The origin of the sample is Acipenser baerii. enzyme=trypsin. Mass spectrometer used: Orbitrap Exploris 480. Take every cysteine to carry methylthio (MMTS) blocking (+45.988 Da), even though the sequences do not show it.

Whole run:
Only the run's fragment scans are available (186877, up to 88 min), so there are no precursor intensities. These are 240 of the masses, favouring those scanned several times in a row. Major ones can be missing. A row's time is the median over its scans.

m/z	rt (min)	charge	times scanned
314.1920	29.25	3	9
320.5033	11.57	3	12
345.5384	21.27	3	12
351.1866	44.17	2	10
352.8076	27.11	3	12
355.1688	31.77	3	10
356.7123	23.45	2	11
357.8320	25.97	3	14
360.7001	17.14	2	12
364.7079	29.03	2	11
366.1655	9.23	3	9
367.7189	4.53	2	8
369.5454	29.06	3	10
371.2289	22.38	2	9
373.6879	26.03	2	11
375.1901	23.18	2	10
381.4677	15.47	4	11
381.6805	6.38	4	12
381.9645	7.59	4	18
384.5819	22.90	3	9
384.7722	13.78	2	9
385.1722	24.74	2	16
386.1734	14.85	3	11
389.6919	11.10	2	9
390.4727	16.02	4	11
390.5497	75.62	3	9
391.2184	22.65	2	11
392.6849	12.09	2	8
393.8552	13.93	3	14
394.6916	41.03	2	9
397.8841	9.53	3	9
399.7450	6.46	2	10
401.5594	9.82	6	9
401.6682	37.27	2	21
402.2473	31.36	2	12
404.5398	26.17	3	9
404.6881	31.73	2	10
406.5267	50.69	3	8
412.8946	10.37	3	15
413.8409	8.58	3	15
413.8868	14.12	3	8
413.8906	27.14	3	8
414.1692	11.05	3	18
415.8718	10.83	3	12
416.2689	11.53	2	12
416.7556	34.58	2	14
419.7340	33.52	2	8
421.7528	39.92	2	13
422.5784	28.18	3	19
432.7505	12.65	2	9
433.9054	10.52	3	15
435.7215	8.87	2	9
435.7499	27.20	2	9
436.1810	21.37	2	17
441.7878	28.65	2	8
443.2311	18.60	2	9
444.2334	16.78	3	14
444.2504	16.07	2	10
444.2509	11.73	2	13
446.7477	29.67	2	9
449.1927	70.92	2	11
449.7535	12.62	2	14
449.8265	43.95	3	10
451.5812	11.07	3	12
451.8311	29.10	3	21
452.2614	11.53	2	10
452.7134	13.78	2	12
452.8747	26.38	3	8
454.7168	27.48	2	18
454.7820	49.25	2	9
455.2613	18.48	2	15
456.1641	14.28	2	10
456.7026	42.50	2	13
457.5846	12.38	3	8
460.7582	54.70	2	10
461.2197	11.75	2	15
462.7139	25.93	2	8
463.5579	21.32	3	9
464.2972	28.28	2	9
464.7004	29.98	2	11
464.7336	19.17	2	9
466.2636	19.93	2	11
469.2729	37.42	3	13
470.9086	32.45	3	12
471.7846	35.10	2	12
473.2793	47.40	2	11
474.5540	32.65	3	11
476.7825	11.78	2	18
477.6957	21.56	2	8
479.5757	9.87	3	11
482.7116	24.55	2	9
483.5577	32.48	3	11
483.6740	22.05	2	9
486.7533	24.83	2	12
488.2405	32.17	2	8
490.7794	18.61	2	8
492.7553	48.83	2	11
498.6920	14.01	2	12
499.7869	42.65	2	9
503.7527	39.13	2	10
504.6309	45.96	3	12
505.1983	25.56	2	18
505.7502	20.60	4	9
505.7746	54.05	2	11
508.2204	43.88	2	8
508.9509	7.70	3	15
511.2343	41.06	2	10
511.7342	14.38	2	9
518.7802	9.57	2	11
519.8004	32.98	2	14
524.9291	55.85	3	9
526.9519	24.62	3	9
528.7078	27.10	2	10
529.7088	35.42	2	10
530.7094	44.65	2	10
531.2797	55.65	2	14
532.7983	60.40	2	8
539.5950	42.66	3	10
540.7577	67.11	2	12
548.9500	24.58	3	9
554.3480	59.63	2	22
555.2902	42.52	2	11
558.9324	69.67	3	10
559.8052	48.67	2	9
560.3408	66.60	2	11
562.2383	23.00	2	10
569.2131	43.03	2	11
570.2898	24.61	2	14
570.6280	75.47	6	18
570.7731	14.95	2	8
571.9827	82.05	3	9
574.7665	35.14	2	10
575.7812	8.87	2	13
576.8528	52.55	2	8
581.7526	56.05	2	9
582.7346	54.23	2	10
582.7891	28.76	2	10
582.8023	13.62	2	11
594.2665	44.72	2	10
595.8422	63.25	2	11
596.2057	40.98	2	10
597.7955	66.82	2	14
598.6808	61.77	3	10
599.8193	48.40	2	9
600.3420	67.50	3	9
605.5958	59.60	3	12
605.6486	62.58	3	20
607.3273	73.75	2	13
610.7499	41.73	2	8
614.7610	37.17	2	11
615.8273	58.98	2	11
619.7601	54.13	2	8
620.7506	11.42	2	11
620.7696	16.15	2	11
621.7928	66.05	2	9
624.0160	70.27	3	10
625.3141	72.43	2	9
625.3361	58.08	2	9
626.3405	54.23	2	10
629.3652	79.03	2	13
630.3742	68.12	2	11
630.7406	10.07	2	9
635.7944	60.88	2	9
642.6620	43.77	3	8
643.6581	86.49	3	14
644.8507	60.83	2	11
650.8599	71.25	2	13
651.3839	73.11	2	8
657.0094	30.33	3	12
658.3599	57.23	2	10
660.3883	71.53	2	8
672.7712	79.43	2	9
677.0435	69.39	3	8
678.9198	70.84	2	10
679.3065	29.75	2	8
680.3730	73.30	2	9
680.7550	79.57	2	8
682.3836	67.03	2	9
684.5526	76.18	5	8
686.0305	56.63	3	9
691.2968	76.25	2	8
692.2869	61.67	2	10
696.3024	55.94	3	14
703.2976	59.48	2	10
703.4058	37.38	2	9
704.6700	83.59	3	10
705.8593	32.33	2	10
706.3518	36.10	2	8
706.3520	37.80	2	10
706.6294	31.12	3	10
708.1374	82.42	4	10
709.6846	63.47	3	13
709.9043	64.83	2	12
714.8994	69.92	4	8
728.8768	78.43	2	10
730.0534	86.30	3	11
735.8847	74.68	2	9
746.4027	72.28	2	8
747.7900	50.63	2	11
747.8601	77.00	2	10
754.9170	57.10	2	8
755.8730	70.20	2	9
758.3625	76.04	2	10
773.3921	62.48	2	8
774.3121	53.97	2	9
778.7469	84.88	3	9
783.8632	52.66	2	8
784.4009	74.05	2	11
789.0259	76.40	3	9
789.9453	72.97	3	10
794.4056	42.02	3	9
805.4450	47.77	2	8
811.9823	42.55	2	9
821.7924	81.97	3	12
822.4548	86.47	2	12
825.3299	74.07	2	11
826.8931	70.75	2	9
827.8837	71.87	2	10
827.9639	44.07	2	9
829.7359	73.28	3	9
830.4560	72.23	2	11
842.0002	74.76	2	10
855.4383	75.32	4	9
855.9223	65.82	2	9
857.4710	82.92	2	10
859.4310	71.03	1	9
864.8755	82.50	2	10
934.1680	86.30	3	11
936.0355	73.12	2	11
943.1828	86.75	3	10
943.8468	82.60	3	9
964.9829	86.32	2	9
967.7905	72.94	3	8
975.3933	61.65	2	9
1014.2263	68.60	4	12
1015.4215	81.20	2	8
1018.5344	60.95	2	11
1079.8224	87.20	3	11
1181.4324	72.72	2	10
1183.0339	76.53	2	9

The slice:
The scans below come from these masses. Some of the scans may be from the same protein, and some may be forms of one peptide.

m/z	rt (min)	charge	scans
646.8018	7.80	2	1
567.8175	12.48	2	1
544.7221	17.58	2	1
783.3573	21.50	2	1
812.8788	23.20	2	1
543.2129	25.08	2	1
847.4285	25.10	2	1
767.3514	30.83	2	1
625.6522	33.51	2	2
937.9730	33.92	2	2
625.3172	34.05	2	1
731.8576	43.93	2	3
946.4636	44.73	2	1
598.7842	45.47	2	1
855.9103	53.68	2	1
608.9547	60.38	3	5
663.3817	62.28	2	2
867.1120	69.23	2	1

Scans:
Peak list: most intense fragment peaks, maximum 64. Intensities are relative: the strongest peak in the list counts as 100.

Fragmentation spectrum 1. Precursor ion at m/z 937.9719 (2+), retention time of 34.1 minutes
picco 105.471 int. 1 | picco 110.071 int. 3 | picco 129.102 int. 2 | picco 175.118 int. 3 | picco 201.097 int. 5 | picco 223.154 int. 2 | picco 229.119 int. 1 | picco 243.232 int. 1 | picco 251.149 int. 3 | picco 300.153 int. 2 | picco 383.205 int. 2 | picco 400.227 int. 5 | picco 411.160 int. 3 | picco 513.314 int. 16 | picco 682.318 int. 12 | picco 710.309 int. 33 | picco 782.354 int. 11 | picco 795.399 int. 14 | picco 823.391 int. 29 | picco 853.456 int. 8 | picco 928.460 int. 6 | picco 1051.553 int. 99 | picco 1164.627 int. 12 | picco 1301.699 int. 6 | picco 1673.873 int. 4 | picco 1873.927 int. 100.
Peak labels: 110.071 imm(H), 175.118 y1, 223.154 internal-HI-CO, 229.119 internal-EV, 251.149 internal-HI, 300.153 b3, 383.205 y3-NH3, 400.227 y3, 411.160 internal-TGDH, 513.314 y4, 682.318 a7, 710.309 b7, 795.399 a8, 823.391 b8, 853.456 y7, 928.460 prec-H2O^2+, 1051.553 y9, 1164.627 y10, 1301.699 y11, 1673.873 y15, 1873.927 prec
Call: AEVTGDHIPTPQDLPQR via the M+1 peak (99%)
Protein: cAMP-regulated phosphoprotein 19 (ARPP19, A0AAD8FR27, Acipenser oxyrinchus)

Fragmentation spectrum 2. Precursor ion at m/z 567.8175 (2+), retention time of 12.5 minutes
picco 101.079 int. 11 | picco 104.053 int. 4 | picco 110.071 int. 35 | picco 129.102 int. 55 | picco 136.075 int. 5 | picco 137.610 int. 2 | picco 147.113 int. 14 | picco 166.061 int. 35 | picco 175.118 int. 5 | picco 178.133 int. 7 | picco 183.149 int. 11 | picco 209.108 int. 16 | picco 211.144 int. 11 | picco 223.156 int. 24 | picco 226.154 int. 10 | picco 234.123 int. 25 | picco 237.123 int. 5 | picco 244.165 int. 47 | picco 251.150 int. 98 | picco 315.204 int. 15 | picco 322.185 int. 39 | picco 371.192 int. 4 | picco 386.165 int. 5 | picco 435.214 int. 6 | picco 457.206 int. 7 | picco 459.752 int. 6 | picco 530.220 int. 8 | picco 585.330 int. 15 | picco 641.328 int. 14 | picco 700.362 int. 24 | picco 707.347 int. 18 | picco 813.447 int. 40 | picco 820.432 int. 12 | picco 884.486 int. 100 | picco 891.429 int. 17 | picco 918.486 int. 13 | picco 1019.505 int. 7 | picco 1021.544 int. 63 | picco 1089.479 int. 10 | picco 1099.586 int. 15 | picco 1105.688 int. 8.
Peak labels: 110.071 imm(H), 129.102 y1-H2O, 147.113 y1, 223.156 a2, 226.154 y2-H2O, 244.165 y2, 251.150 b2, 315.204 y3, 322.185 b3, 371.192 internal-AIDA, 386.165 internal-DAAQ, 585.330 y6, 700.362 y7, 813.447 y8, 820.432 b8, 884.486 y9, 1021.544 y10
Call: LHAIDAAQAPK (99%)
Protein: Thioredoxin-like protein 1 (EOD39_19348, A0A444UYI2, Acipenser ruthenus)

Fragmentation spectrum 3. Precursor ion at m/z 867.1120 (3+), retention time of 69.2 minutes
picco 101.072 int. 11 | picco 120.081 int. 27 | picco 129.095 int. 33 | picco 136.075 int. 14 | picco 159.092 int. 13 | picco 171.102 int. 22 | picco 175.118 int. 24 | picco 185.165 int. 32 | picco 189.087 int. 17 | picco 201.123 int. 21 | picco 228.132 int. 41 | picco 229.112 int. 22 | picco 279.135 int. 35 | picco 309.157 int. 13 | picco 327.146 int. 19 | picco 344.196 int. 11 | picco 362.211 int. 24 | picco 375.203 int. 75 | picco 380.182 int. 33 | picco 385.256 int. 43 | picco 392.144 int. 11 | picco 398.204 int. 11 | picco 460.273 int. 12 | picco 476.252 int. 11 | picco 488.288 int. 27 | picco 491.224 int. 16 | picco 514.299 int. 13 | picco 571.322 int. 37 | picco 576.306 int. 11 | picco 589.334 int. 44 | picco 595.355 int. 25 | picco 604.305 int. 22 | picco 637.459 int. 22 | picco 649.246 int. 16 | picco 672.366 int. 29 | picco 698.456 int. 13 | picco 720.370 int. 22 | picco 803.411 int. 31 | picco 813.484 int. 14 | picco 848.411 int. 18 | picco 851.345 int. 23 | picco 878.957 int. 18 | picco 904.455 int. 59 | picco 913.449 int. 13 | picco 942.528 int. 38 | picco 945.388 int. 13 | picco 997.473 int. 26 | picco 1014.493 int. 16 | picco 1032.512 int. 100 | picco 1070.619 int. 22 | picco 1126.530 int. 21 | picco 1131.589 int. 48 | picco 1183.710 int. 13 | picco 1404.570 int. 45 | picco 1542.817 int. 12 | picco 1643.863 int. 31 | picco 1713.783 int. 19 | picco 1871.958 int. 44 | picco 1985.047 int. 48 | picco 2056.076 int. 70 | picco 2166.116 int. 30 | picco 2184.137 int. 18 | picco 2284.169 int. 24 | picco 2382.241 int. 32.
Peak labels: 101.072 imm(Q), 175.118 y1, 189.087 a2, 385.256 y3, 398.204 internal-PTQA, 698.456 y6, 813.484 y7, 942.528 y8, 1070.619 y9, 1183.710 y10, 1542.817 y13, 1643.863 y14, 1871.958 y16, 1985.047 y17, 2056.076 y18, 2166.116 y19-H2O, 2184.137 y19, 2382.241 y21
Call: SEPTQALDLTEDDIKEDSLIPLR via the M+1 peak (99%)
Protein: Thioredoxin-like protein 1 (EOD39_19348, A0A444UYI2, Acipenser ruthenus)

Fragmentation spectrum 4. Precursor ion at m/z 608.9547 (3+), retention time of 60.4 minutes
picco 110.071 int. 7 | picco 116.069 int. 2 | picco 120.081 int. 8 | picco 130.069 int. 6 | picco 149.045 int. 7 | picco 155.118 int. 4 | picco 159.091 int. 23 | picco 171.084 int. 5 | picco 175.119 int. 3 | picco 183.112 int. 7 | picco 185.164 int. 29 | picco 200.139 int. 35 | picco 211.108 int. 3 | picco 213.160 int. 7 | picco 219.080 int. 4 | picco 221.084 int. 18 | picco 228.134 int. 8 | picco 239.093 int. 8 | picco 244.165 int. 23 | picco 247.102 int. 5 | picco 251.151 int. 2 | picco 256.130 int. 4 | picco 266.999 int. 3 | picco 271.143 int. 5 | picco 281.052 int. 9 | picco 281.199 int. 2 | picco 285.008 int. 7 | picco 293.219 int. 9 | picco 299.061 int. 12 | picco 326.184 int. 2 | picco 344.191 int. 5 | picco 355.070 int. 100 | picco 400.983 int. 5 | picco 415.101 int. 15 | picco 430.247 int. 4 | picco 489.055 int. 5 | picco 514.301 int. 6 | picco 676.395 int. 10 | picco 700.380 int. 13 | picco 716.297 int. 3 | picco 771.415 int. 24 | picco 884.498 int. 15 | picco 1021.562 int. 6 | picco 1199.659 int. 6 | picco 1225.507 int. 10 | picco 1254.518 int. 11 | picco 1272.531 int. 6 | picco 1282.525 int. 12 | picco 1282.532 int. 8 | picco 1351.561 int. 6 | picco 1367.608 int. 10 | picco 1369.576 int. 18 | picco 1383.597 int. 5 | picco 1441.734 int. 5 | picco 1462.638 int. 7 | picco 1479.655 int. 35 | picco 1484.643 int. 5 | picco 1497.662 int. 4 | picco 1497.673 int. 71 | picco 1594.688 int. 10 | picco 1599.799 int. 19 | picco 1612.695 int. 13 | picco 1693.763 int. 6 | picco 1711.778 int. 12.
Peak labels: nothing assigned
Call: no peptide assigned

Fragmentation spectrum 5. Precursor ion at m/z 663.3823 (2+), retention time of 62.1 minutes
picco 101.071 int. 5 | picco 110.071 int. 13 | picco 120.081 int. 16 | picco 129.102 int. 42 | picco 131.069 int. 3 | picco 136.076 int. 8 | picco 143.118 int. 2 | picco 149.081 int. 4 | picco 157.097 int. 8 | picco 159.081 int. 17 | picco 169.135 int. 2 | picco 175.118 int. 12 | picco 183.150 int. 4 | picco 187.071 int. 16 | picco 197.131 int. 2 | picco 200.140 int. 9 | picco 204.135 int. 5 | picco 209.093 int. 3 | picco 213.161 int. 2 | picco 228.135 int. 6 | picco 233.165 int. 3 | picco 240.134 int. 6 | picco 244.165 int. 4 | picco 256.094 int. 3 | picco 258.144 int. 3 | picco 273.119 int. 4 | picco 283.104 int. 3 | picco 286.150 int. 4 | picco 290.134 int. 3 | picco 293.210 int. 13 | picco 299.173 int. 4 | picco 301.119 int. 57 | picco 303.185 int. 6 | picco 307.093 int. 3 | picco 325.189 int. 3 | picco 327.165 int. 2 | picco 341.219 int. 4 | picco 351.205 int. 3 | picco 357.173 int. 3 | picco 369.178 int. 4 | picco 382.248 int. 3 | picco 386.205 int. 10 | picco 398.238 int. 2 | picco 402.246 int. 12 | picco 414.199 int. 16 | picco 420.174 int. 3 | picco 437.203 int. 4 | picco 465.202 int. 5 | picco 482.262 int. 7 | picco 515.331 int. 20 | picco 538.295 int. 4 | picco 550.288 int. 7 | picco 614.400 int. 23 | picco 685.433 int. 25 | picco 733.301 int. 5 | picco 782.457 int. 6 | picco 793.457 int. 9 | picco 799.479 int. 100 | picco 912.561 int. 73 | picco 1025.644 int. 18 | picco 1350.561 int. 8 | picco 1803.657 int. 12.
Peak labels: 101.071 imm(Q), 175.118 y1, 187.071 b2, 200.140 internal-NL-CO, 213.161 internal-VI, 228.135 internal-NL, 273.119 a3, 283.104 b3-H2O, 286.150 y2-NH3, 299.173 internal-ANL, 301.119 b3, 341.219 internal-NLL, 386.205 a4, 398.238 internal-LNAV, 402.246 y3, 414.199 b4, 515.331 y4, 614.400 y5, 685.433 y6, 782.457 y7-NH3, 799.479 y7, 912.561 y8, 1025.644 y9
Call: DANLLNAVIVQR (99%)
Protein: NSFL1 cofactor p47 (EOD39_19638, A0A444USZ3, Acipenser ruthenus)

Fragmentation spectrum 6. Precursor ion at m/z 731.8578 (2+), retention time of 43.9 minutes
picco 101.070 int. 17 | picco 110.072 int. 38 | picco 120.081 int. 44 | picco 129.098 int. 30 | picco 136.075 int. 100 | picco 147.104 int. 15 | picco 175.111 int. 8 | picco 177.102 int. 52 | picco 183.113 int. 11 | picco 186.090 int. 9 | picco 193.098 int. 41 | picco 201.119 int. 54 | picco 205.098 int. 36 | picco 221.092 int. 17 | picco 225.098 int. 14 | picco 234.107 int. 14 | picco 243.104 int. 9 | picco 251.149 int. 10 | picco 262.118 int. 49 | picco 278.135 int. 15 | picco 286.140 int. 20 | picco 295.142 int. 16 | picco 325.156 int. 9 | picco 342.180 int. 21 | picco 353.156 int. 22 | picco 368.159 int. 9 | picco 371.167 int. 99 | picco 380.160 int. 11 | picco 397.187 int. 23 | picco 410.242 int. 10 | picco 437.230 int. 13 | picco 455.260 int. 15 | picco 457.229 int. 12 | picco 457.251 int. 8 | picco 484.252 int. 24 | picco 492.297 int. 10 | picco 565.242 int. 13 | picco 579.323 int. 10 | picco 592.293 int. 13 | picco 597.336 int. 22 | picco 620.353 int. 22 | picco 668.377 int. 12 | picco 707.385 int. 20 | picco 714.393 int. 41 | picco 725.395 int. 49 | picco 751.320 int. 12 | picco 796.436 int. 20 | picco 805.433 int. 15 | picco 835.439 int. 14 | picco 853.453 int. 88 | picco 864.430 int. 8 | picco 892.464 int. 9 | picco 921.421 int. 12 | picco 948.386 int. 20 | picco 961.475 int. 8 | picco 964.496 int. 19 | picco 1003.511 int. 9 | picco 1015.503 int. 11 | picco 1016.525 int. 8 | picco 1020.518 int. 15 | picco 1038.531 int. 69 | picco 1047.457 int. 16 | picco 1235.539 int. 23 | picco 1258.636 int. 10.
Peak labels: 101.070 imm(Q), 110.072 imm(H), 120.081 imm(F), 136.075 imm(Y), 177.102 a2, 193.098 internal-GY-CO, 205.098 b2, 221.092 internal-GY, 225.098 internal-HS, 234.107 y2, 251.149 internal-IH, 262.118 b3, 353.156 y3-H2O, 368.159 internal-FGY, 371.167 y3, 484.252 y4, 579.323 y5-H2O, 592.293 y12-H2O^2+, 597.336 y5, 668.377 y6, 707.385 y7-H2O, 725.395 y7, 796.436 y8, 835.439 y9-H2O, 853.453 y9, 964.496 y10-NH3, 1020.518 y11-H2O, 1038.531 y11, 1258.636 y13
Call: GFGYGQGAGALIHSQ (99%)
Protein: Cysteine and glycine-rich protein 2 (EOD39_9120, A0A444U1S9, Acipenser ruthenus)

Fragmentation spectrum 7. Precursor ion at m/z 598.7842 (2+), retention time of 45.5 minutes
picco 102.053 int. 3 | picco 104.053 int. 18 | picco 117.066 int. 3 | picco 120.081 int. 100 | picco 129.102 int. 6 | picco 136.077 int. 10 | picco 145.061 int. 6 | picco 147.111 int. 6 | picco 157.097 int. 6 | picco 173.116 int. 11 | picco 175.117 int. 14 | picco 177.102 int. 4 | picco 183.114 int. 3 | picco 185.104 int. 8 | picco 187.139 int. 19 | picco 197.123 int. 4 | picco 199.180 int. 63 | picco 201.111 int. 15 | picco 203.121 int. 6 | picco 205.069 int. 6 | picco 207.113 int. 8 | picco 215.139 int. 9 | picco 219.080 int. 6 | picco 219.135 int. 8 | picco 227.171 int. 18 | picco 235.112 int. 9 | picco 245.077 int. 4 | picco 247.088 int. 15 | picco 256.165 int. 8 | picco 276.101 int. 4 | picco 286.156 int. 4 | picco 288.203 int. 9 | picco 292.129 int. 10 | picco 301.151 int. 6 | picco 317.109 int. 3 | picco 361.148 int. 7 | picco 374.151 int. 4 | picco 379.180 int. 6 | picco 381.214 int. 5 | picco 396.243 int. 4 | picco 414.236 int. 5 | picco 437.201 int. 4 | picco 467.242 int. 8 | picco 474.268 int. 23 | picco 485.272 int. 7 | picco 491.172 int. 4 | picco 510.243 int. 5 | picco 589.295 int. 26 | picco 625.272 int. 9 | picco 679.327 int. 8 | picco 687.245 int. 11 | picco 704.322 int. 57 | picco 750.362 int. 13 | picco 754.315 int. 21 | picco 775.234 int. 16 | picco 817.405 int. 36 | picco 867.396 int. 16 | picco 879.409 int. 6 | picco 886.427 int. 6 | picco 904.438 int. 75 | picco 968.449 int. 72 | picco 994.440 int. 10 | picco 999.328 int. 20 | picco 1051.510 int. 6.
Peak labels: 117.066 a2, 120.081 imm(F), 145.061 b2, 175.117 y1, 288.203 y2, 292.129 b3, 361.148 b4-H2O, 474.268 y4, 589.295 y5, 704.322 y6, 817.405 y7, 886.427 y8-H2O, 904.438 y8, 1051.510 y9
Call: SGFSLDDGELR via the M+1 peak (99%)
Protein: NSFL1 cofactor p47 (EOD39_19638, A0A444USZ3, Acipenser ruthenus)

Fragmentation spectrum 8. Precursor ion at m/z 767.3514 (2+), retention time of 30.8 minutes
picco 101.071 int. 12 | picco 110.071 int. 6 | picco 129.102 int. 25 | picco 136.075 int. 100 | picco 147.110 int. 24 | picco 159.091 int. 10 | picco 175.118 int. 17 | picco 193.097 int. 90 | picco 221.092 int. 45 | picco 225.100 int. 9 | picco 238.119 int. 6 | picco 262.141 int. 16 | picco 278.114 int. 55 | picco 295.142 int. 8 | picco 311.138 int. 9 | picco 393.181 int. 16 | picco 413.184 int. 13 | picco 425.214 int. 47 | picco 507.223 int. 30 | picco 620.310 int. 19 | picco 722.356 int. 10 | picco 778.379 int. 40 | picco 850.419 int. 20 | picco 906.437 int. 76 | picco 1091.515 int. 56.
Peak labels: 101.071 imm(Q), 129.102 y1-H2O, 136.075 imm(Y), 193.097 a2, 221.092 b2, 262.141 y2, 278.114 b3, 393.181 y3, 425.214 y8^2+, 507.223 y4, 620.310 y5, 778.379 y7, 906.437 y9, 1091.515 y11
Call: GYGYGQGAGTLNMDK via the M+2 peak (99%)
Protein: Cysteine and glycine-rich protein 2 (EOD39_9120, A0A444U1S9, Acipenser ruthenus)

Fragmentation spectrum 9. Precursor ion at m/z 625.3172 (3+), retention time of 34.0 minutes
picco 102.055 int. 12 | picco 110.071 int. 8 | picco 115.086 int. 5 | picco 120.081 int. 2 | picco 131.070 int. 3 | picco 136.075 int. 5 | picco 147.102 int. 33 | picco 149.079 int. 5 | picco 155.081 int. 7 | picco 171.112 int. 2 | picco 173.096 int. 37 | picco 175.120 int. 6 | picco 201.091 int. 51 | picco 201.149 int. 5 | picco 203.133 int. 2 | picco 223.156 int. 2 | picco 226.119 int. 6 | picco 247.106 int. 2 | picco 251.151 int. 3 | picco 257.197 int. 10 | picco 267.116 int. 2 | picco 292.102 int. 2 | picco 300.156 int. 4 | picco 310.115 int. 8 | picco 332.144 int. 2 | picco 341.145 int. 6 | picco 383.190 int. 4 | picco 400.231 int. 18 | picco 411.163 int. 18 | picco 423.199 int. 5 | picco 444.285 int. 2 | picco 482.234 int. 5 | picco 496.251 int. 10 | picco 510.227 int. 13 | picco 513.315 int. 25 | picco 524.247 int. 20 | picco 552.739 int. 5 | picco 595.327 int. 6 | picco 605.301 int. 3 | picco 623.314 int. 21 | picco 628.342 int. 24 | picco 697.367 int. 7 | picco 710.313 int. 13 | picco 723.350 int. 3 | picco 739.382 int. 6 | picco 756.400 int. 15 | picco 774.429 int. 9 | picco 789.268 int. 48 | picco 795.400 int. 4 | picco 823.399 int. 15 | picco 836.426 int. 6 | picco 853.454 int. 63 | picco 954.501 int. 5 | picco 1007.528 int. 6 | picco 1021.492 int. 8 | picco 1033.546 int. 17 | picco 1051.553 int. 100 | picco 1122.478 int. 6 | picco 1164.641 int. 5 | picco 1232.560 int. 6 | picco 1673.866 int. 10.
Peak labels: 102.055 imm(E), 110.071 imm(H), 175.120 y1, 223.156 internal-HI-CO, 226.119 internal-PQ, 251.151 internal-HI, 300.156 b3, 310.115 internal-GDH, 341.145 internal-PQD, 383.190 b4-H2O, 400.231 y3, 411.163 internal-TGDH, 423.199 internal-GDHI, 513.315 y4, 628.342 y5, 710.313 b7, 739.382 y6-NH3, 756.400 y6, 795.400 a8, 823.399 b8, 836.426 y7-NH3, 853.454 y7, 954.501 y8, 1021.492 b10, 1033.546 y9-H2O, 1051.553 y9, 1164.641 y10, 1673.866 y15
Call: AEVTGDHIPTPQDLPQR (99%)
Protein: cAMP-regulated phosphoprotein 19 (ARPP19, A0AAD8FR27, Acipenser oxyrinchus)

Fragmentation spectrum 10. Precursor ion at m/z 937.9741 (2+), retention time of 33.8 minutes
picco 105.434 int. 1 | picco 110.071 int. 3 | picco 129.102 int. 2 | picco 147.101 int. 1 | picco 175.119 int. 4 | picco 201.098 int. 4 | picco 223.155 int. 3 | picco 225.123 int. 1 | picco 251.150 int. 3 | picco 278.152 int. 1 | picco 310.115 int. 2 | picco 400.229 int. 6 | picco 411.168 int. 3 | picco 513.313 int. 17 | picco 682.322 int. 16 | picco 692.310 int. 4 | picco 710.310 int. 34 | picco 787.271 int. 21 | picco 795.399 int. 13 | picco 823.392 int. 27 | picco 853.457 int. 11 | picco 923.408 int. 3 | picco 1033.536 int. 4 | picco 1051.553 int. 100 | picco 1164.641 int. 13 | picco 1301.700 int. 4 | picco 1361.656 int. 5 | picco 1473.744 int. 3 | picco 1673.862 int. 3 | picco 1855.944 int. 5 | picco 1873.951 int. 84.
Peak labels: 110.071 imm(H), 175.119 y1, 223.155 internal-HI-CO, 251.150 internal-HI, 310.115 internal-GDH, 400.229 y3, 513.313 y4, 692.310 b7-H2O, 710.310 b7, 795.399 a8, 823.392 b8, 853.457 y7, 1033.536 y9-H2O, 1051.553 y9, 1164.641 y10, 1301.700 y11, 1473.744 y13, 1673.862 y15, 1873.951 prec
Call: AEVTGDHIPTPQDLPQR via the M+1 peak (99%)
Protein: cAMP-regulated phosphoprotein 19 (ARPP19, A0AAD8FR27, Acipenser oxyrinchus)

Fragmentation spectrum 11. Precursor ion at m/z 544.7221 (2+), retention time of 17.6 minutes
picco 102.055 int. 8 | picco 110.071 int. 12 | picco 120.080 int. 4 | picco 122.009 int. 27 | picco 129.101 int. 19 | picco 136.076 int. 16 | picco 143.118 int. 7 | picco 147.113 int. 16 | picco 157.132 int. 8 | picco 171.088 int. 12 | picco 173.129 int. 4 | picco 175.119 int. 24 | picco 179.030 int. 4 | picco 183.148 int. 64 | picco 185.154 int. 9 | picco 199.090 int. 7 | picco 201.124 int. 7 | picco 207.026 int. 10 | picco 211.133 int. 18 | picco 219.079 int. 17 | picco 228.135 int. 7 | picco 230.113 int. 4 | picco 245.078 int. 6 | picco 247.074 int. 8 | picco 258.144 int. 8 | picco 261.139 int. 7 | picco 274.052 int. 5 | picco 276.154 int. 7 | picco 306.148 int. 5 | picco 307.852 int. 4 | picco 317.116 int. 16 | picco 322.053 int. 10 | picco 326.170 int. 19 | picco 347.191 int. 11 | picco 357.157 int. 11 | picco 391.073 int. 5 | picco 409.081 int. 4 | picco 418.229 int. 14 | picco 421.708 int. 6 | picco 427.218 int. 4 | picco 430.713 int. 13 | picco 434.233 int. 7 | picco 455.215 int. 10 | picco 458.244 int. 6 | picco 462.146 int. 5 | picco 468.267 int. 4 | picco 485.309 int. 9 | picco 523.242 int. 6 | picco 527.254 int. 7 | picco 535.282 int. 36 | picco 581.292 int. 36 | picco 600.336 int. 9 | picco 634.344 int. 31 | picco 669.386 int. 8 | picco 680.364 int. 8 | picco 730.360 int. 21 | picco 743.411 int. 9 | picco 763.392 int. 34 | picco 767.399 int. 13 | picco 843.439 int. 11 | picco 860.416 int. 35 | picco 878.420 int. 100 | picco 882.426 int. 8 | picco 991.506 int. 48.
Peak labels: 102.055 imm(E), 122.009 a1, 129.101 y1-H2O, 136.076 imm(Y), 147.113 y1, 179.030 a2, 207.026 b2, 258.144 y2-H2O, 276.154 y2, 306.148 internal-YAA, 322.053 b3, 347.191 y3, 391.073 b4-H2O, 409.081 b4, 418.229 y4, 581.292 y5, 680.364 y6, 767.399 y7, 882.426 y8
Call: CGDSVYAAEK (99%)
Protein: Cysteine and glycine-rich protein 2 (EOD39_9120, A0A444U1S9, Acipenser ruthenus)

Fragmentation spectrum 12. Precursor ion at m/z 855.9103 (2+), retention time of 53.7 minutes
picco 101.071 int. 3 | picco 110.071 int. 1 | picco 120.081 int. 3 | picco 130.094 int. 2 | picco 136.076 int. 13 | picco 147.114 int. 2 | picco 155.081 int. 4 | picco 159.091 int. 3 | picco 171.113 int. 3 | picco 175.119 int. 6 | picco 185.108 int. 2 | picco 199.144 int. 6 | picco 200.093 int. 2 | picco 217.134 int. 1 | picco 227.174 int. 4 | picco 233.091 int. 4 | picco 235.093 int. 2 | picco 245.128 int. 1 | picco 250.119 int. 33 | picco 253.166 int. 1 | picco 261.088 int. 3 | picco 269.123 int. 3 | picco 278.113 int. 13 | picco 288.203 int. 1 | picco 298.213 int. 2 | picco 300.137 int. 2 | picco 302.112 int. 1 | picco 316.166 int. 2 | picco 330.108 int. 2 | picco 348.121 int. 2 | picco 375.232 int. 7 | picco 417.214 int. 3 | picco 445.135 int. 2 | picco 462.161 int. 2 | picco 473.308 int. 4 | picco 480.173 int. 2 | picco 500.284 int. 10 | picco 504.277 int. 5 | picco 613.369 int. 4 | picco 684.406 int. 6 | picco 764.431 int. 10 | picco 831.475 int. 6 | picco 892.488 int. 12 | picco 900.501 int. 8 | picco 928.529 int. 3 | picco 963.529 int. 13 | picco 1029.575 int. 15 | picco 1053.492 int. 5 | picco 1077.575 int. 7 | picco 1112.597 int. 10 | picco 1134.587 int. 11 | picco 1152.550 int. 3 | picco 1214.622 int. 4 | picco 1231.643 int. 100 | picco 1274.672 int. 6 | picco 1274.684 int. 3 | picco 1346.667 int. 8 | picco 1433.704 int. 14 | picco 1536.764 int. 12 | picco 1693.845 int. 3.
Peak labels: 101.071 imm(Q), 120.081 imm(F), 136.076 imm(Y), 155.081 internal-PG, 175.119 y1, 250.119 a2, 261.088 b2-NH3, 269.123 internal-PGN, 278.113 b2, 288.203 y2, 348.121 b3-NH3, 375.232 y3, 462.161 b4-H2O, 480.173 b4, 504.277 y4, 764.431 y6, 892.488 y7, 963.529 y8, 1077.575 y9, 1134.587 y10, 1214.622 y11-NH3, 1231.643 y11, 1346.667 y12, 1433.704 y13
Call: NYSDPGNAQFLESIR (99%)
Protein: NSFL1 cofactor p47 (EOD39_19638, A0A444USZ3, Acipenser ruthenus)

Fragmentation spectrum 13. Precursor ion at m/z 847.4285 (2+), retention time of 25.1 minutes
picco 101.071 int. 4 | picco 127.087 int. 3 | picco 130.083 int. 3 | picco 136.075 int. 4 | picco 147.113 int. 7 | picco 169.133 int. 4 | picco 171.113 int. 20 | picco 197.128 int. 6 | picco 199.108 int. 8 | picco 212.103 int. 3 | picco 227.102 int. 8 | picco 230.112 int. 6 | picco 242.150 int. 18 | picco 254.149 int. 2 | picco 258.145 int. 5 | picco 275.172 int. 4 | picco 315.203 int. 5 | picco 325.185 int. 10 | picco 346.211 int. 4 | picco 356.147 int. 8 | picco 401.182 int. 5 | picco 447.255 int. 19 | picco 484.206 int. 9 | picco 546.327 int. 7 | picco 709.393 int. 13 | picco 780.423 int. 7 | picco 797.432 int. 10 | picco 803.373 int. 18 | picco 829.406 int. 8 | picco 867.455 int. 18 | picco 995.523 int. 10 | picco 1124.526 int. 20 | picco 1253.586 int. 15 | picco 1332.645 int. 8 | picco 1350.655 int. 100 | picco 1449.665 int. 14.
Peak labels: 101.071 imm(Q), 136.075 imm(Y), 147.113 y1, 171.113 b2, 199.108 internal-TP, 212.103 internal-GAT-H2O, 227.102 internal-PE, 230.112 internal-GAT, 242.150 b3, 258.145 y2-NH3, 275.172 y2, 325.185 b4-H2O, 346.211 y3, 356.147 internal-PEE, 447.255 y4, 484.206 internal-PEEQ, 546.327 y5, 709.393 y6, 780.423 y7, 867.455 y8, 995.523 y9, 1253.586 y11, 1332.645 y12-H2O, 1350.655 y12
Call: LGATPEEQSAYVTAQK via the M+1 peak (99%)
Protein: NSFL1 cofactor p47 (EOD39_19638, A0A444USZ3, Acipenser ruthenus)

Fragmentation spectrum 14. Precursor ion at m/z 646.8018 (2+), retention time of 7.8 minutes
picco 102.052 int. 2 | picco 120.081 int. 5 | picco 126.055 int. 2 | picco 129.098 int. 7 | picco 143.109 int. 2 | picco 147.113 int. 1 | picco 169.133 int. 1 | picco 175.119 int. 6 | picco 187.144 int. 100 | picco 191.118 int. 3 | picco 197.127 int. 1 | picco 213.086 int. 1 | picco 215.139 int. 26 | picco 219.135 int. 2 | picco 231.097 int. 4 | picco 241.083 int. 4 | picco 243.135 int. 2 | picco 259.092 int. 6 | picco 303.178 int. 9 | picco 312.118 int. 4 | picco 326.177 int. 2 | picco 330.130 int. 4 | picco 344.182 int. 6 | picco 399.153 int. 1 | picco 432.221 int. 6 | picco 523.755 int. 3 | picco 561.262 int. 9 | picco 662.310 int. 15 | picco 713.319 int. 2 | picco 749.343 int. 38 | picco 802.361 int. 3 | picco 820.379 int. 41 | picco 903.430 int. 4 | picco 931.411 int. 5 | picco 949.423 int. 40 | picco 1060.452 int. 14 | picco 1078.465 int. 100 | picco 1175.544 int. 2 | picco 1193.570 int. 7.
Peak labels: 175.119 y1, 187.144 a2, 197.127 b2-H2O, 213.086 internal-TE-H2O, 215.139 b2, 231.097 internal-TE, 241.083 internal-EE-H2O, 243.135 internal-IE, 259.092 internal-EE, 303.178 y2, 312.118 internal-EEA-H2O, 330.130 internal-EEA, 344.182 b3, 432.221 y3, 561.262 y4, 662.310 y5, 749.343 y6, 820.379 y7, 931.411 y8-H2O, 949.423 y8, 1060.452 y9-H2O, 1078.465 y9
Call: TIEEASTEEQR (99%)
Protein: cAMP-regulated phosphoprotein 19 (ARPP19, A0AAD8FR27, Acipenser oxyrinchus)

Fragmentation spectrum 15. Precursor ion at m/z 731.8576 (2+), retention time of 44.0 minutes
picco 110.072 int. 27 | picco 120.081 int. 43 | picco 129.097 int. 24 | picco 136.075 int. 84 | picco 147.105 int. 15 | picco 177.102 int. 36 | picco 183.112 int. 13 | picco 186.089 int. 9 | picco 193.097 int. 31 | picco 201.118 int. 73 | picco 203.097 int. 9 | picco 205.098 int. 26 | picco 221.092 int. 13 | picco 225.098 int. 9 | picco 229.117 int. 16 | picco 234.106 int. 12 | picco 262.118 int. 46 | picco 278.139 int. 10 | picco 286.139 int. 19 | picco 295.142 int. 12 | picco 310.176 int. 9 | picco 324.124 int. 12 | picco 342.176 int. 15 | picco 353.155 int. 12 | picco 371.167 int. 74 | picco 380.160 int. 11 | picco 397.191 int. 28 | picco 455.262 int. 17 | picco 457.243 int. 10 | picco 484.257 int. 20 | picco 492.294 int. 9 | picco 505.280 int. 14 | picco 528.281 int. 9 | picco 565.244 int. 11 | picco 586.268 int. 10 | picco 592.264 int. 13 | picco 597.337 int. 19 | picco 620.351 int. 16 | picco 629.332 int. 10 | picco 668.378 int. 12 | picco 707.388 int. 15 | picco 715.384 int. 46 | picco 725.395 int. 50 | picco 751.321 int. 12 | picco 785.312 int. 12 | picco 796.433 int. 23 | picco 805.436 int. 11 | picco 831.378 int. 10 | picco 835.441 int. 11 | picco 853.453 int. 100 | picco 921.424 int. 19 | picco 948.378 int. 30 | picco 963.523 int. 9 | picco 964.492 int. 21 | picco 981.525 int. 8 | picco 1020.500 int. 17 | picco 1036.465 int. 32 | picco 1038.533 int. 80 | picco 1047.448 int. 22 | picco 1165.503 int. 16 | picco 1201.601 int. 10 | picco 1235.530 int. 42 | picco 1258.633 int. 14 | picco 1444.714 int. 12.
The same precursor as scan 6 and at about the same time. Recurring here: scan 6's y4, y5, y6, y7, y8, y9, y11 and y13.
Peak labels: 110.072 imm(H), 120.081 imm(F), 136.075 imm(Y), 177.102 a2, 186.089 internal-GQ, 193.097 internal-GY-CO, 205.098 b2, 221.092 internal-GY, 225.098 internal-HS, 234.106 y2, 262.118 b3, 353.155 y3-H2O, 371.167 y3, 484.257 y4, 597.337 y5, 668.378 y6, 707.388 y7-H2O, 725.395 y7, 796.433 y8, 835.441 y9-H2O, 853.453 y9, 964.492 y10-NH3, 981.525 y10, 1038.533 y11, 1201.601 y12, 1258.633 y13
Call: GFGYGQGAGALIHSQ (99%)
Protein: Cysteine and glycine-rich protein 2 (EOD39_9120, A0A444U1S9, Acipenser ruthenus)
Further peaks fit a co-eluting peptide: EVAEDEYTAFYK [z=2] - 229.117 b2, 310.176 y2, 457.243 y3, 528.281 y4, 629.332 y5, 1036.465 y8, 1165.503 y9

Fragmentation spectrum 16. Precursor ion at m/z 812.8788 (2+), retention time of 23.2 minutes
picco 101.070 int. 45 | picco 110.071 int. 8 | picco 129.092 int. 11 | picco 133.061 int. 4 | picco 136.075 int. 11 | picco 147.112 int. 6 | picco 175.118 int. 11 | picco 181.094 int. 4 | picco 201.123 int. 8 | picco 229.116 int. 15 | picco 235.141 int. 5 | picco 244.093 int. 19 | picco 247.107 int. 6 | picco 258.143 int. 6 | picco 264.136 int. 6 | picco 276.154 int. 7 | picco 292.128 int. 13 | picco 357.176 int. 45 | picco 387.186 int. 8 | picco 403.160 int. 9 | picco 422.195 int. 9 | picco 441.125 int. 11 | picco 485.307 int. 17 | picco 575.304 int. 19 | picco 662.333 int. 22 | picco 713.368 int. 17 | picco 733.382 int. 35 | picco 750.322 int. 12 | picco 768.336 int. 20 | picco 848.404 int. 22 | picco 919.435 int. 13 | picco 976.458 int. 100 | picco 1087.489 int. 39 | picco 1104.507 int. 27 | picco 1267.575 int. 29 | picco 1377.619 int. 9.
Peak labels: 101.070 imm(Q), 136.075 imm(Y), 147.112 y1, 201.123 a2, 229.116 b2, 244.093 internal-DQ, 258.143 y2-H2O, 276.154 y2, 292.128 internal-QY, 357.176 b3, 387.186 y3-H2O, 575.304 y5, 662.333 y6, 733.382 y7, 848.404 y8, 919.435 y9, 976.458 y10, 1087.489 y11-NH3, 1104.507 y11, 1267.575 y12, 1377.619 y13-H2O
Call: IDQYQGADASGLEEK via the M+1 peak (99%)
Protein: Thioredoxin-like protein 1 (EOD39_19348, A0A444UYI2, Acipenser ruthenus)

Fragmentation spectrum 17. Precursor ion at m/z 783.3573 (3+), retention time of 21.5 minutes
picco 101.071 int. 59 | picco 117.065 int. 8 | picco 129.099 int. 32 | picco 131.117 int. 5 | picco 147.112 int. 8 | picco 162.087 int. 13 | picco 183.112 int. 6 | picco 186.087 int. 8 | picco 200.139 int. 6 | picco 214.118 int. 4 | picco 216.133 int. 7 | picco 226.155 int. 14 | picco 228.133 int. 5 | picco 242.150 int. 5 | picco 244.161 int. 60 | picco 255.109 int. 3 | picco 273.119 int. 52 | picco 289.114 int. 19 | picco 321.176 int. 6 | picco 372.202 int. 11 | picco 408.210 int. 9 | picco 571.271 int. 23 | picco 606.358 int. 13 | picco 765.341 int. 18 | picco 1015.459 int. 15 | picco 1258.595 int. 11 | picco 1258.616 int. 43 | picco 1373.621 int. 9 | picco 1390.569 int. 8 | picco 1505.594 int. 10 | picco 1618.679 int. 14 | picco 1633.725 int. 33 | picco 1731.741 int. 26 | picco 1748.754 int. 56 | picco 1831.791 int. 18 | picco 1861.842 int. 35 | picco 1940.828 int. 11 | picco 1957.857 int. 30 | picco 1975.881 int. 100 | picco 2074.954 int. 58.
Peak labels: 101.071 imm(Q), 117.065 a2, 147.112 y1, 186.087 internal-GQ, 200.139 internal-QV-CO, 214.118 internal-VN, 216.133 internal-SK, 226.155 y2-H2O, 228.133 internal-QV, 244.161 y2, 255.109 b3-H2O, 273.119 b3, 606.358 y5, 1258.616 y10, 1373.621 y11, 1633.725 y13, 1731.741 y14-NH3, 1748.754 y14, 1861.842 y15, 1957.857 y16-H2O, 1975.881 y16, 2074.954 y17
Call: SGQVNLDMEDHRDEDFSKPK via the M+1 peak (95%)
Protein: NSFL1 cofactor p47 (EOD39_19638, A0A444USZ3, Acipenser ruthenus)

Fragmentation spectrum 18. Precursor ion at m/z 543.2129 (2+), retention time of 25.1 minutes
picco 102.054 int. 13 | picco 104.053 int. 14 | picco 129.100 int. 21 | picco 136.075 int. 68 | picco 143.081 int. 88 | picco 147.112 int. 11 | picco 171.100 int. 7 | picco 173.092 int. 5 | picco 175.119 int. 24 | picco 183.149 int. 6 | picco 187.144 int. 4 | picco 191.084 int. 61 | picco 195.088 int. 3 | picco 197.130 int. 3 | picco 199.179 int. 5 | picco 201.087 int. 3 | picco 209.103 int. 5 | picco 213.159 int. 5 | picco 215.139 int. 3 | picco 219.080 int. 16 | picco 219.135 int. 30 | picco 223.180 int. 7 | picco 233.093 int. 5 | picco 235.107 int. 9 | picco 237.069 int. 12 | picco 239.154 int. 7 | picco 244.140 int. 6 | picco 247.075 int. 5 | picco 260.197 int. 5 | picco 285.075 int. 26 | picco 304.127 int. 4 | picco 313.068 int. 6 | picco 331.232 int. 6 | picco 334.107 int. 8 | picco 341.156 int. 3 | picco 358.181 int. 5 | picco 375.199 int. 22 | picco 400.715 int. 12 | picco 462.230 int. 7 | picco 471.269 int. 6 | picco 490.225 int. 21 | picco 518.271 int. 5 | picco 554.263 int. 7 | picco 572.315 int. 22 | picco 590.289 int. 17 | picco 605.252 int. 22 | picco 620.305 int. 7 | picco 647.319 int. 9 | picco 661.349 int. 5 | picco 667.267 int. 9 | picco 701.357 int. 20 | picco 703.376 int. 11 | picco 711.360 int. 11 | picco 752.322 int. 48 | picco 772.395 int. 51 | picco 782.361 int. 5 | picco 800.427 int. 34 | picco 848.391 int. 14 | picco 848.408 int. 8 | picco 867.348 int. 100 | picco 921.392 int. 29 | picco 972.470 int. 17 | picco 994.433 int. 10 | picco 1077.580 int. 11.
Peak labels: 102.054 imm(E), 104.053 imm(M), 175.119 y1, 191.084 a2, 219.080 b2, 334.107 b3, 375.199 y3, 490.225 y4, 605.252 y5, 752.322 y6, 867.348 y7
Call: SMDFDDAER (99%)
Protein: Thioredoxin-like protein 1 (EOD39_19348, A0A444UYI2, Acipenser ruthenus)
Further peaks fit a co-eluting peptide: IGDPLQEGTR [z=2] - 462.230 y4, 590.289 y5, 703.376 y6, 800.427 y7, 972.470 y9

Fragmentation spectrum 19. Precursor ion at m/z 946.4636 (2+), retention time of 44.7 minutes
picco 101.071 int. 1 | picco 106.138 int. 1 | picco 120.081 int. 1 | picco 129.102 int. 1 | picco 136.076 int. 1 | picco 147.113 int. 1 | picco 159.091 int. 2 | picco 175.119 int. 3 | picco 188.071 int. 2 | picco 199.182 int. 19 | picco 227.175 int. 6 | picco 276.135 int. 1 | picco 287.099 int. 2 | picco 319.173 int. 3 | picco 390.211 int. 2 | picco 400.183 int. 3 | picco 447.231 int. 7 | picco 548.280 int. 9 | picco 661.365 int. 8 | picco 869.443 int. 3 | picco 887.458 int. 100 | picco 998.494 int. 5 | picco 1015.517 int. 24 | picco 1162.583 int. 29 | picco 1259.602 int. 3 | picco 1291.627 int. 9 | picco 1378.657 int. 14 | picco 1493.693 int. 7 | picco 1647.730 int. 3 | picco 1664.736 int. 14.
Peak labels: 101.071 imm(Q), 120.081 imm(F), 175.119 y1, 199.182 a2, 227.175 b2, 276.135 internal-FQ, 287.099 internal-GND, 319.173 y3, 390.211 y4, 400.183 internal-IGND, 447.231 y5, 548.280 y6, 661.365 y7, 869.443 y9-H2O, 887.458 y9, 998.494 y10-NH3, 1015.517 y10, 1162.583 y11, 1291.627 y12, 1378.657 y13, 1493.693 y14, 1647.730 y16-NH3, 1664.736 y16
Call: IIGNDSEFQPELTGAGSR via the M+1 peak (99%)
Protein: Thioredoxin-like protein 1 (EOD39_19348, A0A444UYI2, Acipenser ruthenus)

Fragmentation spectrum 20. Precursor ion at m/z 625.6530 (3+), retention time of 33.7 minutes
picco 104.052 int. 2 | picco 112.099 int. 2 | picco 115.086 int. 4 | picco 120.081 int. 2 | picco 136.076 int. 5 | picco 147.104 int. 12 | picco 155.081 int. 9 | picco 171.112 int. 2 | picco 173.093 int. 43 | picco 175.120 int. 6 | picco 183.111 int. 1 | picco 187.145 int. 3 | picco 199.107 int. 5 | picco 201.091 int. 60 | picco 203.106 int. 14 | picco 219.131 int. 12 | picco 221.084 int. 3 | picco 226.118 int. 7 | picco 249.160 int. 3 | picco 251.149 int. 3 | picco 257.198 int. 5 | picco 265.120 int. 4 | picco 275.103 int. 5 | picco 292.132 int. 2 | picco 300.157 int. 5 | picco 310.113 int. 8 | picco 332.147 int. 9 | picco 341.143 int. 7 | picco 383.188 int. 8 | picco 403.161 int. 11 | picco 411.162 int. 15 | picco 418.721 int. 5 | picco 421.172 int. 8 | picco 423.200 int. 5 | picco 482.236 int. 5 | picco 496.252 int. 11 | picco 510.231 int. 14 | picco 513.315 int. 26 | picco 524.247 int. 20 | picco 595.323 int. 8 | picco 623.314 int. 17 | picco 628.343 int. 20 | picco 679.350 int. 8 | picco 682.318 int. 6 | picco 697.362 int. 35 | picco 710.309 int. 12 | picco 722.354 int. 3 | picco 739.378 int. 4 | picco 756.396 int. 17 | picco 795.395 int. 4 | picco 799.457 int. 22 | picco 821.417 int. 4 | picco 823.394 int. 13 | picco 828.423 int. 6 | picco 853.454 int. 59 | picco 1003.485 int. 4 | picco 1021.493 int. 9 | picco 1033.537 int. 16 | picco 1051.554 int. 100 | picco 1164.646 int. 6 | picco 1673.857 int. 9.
Peak labels: 171.112 internal-PT-CO, 173.093 a2, 175.120 y1, 199.107 internal-PT, 201.091 b2, 226.118 internal-PQ, 251.149 internal-HI, 300.157 b3, 310.113 internal-GDH, 341.143 internal-PQD, 383.188 b4-H2O, 411.162 internal-TGDH, 418.721 y7-NH3^2+, 423.200 internal-GDHI, 513.315 y4, 628.343 y5, 682.318 a7, 710.309 b7, 739.378 y6-NH3, 756.396 y6, 795.395 a8, 823.394 b8, 828.423 y15-H2O^2+, 853.454 y7, 1003.485 b10-H2O, 1021.493 b10, 1033.537 y9-H2O, 1051.554 y9, 1164.646 y10, 1673.857 y15
Call: AEVTGDHIPTPQDLPQR via the M+1 peak (99%)
Protein: cAMP-regulated phosphoprotein 19 (ARPP19, A0AAD8FR27, Acipenser oxyrinchus)

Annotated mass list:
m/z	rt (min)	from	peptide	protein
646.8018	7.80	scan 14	TIEEASTEEQR	ARPP19
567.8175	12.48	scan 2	LHAIDAAQAPK	Thioredoxin-like protein 1 (A0A444UYI2)
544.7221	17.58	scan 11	CGDSVYAAEK	Cysteine and glycine-rich protein 2 (A0A444U1S9)
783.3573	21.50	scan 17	SGQVNLDMEDHRDEDFSKPK via the M+1 peak	NSFL1 cofactor p47 (A0A444USZ3)
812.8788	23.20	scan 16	IDQYQGADASGLEEK via the M+1 peak	Thioredoxin-like protein 1 (A0A444UYI2)
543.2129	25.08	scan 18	SMDFDDAER	Thioredoxin-like protein 1 (A0A444UYI2)
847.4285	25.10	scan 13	LGATPEEQSAYVTAQK via the M+1 peak	NSFL1 cofactor p47 (A0A444USZ3)
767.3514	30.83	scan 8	GYGYGQGAGTLNMDK via the M+2 peak	Cysteine and glycine-rich protein 2 (A0A444U1S9)
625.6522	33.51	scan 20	AEVTGDHIPTPQDLPQR via the M+1 peak	ARPP19
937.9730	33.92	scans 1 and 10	AEVTGDHIPTPQDLPQR via the M+1 peak	ARPP19
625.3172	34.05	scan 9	AEVTGDHIPTPQDLPQR	ARPP19
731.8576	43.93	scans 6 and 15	GFGYGQGAGALIHSQ	Cysteine and glycine-rich protein 2 (A0A444U1S9)
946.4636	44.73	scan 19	IIGNDSEFQPELTGAGSR via the M+1 peak	Thioredoxin-like protein 1 (A0A444UYI2)
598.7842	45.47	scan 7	SGFSLDDGELR via the M+1 peak	NSFL1 cofactor p47 (A0A444USZ3)
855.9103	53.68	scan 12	NYSDPGNAQFLESIR	NSFL1 cofactor p47 (A0A444USZ3)
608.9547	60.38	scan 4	unknown	-
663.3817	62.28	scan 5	DANLLNAVIVQR	NSFL1 cofactor p47 (A0A444USZ3)
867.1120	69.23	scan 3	SEPTQALDLTEDDIKEDSLIPLR via the M+1 peak	Thioredoxin-like protein 1 (A0A444UYI2)

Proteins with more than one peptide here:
- Scans 1, 9, 10, 14 and 20: 2 peptides of cAMP-regulated phosphoprotein 19 (ARPP19, A0AAD8FR27, Acipenser oxyrinchus). These scans cover residues 10-20 and 90-106 of its 117 residues.
- Scans 2, 3, 16, 18 and 19: 5 peptides of Thioredoxin-like protein 1 (EOD39_19348, A0A444UYI2, Acipenser ruthenus). These scans cover residues 6-23, 88-102, 182-192 and 203-234 of its 294 residues.
- Scans 5, 7, 12, 13 and 17: 5 peptides of NSFL1 cofactor p47 (EOD39_19638, A0A444USZ3, Acipenser ruthenus). These scans cover residues 156-171, 189-214, 228-247 and 357-368 of its 370 residues.
- Scans 6, 8, 11 and 15: 3 peptides of Cysteine and glycine-rich protein 2 (EOD39_9120, A0A444U1S9, Acipenser ruthenus). These scans cover residues 276-290, 328-337 and 385-399 of its 399 residues.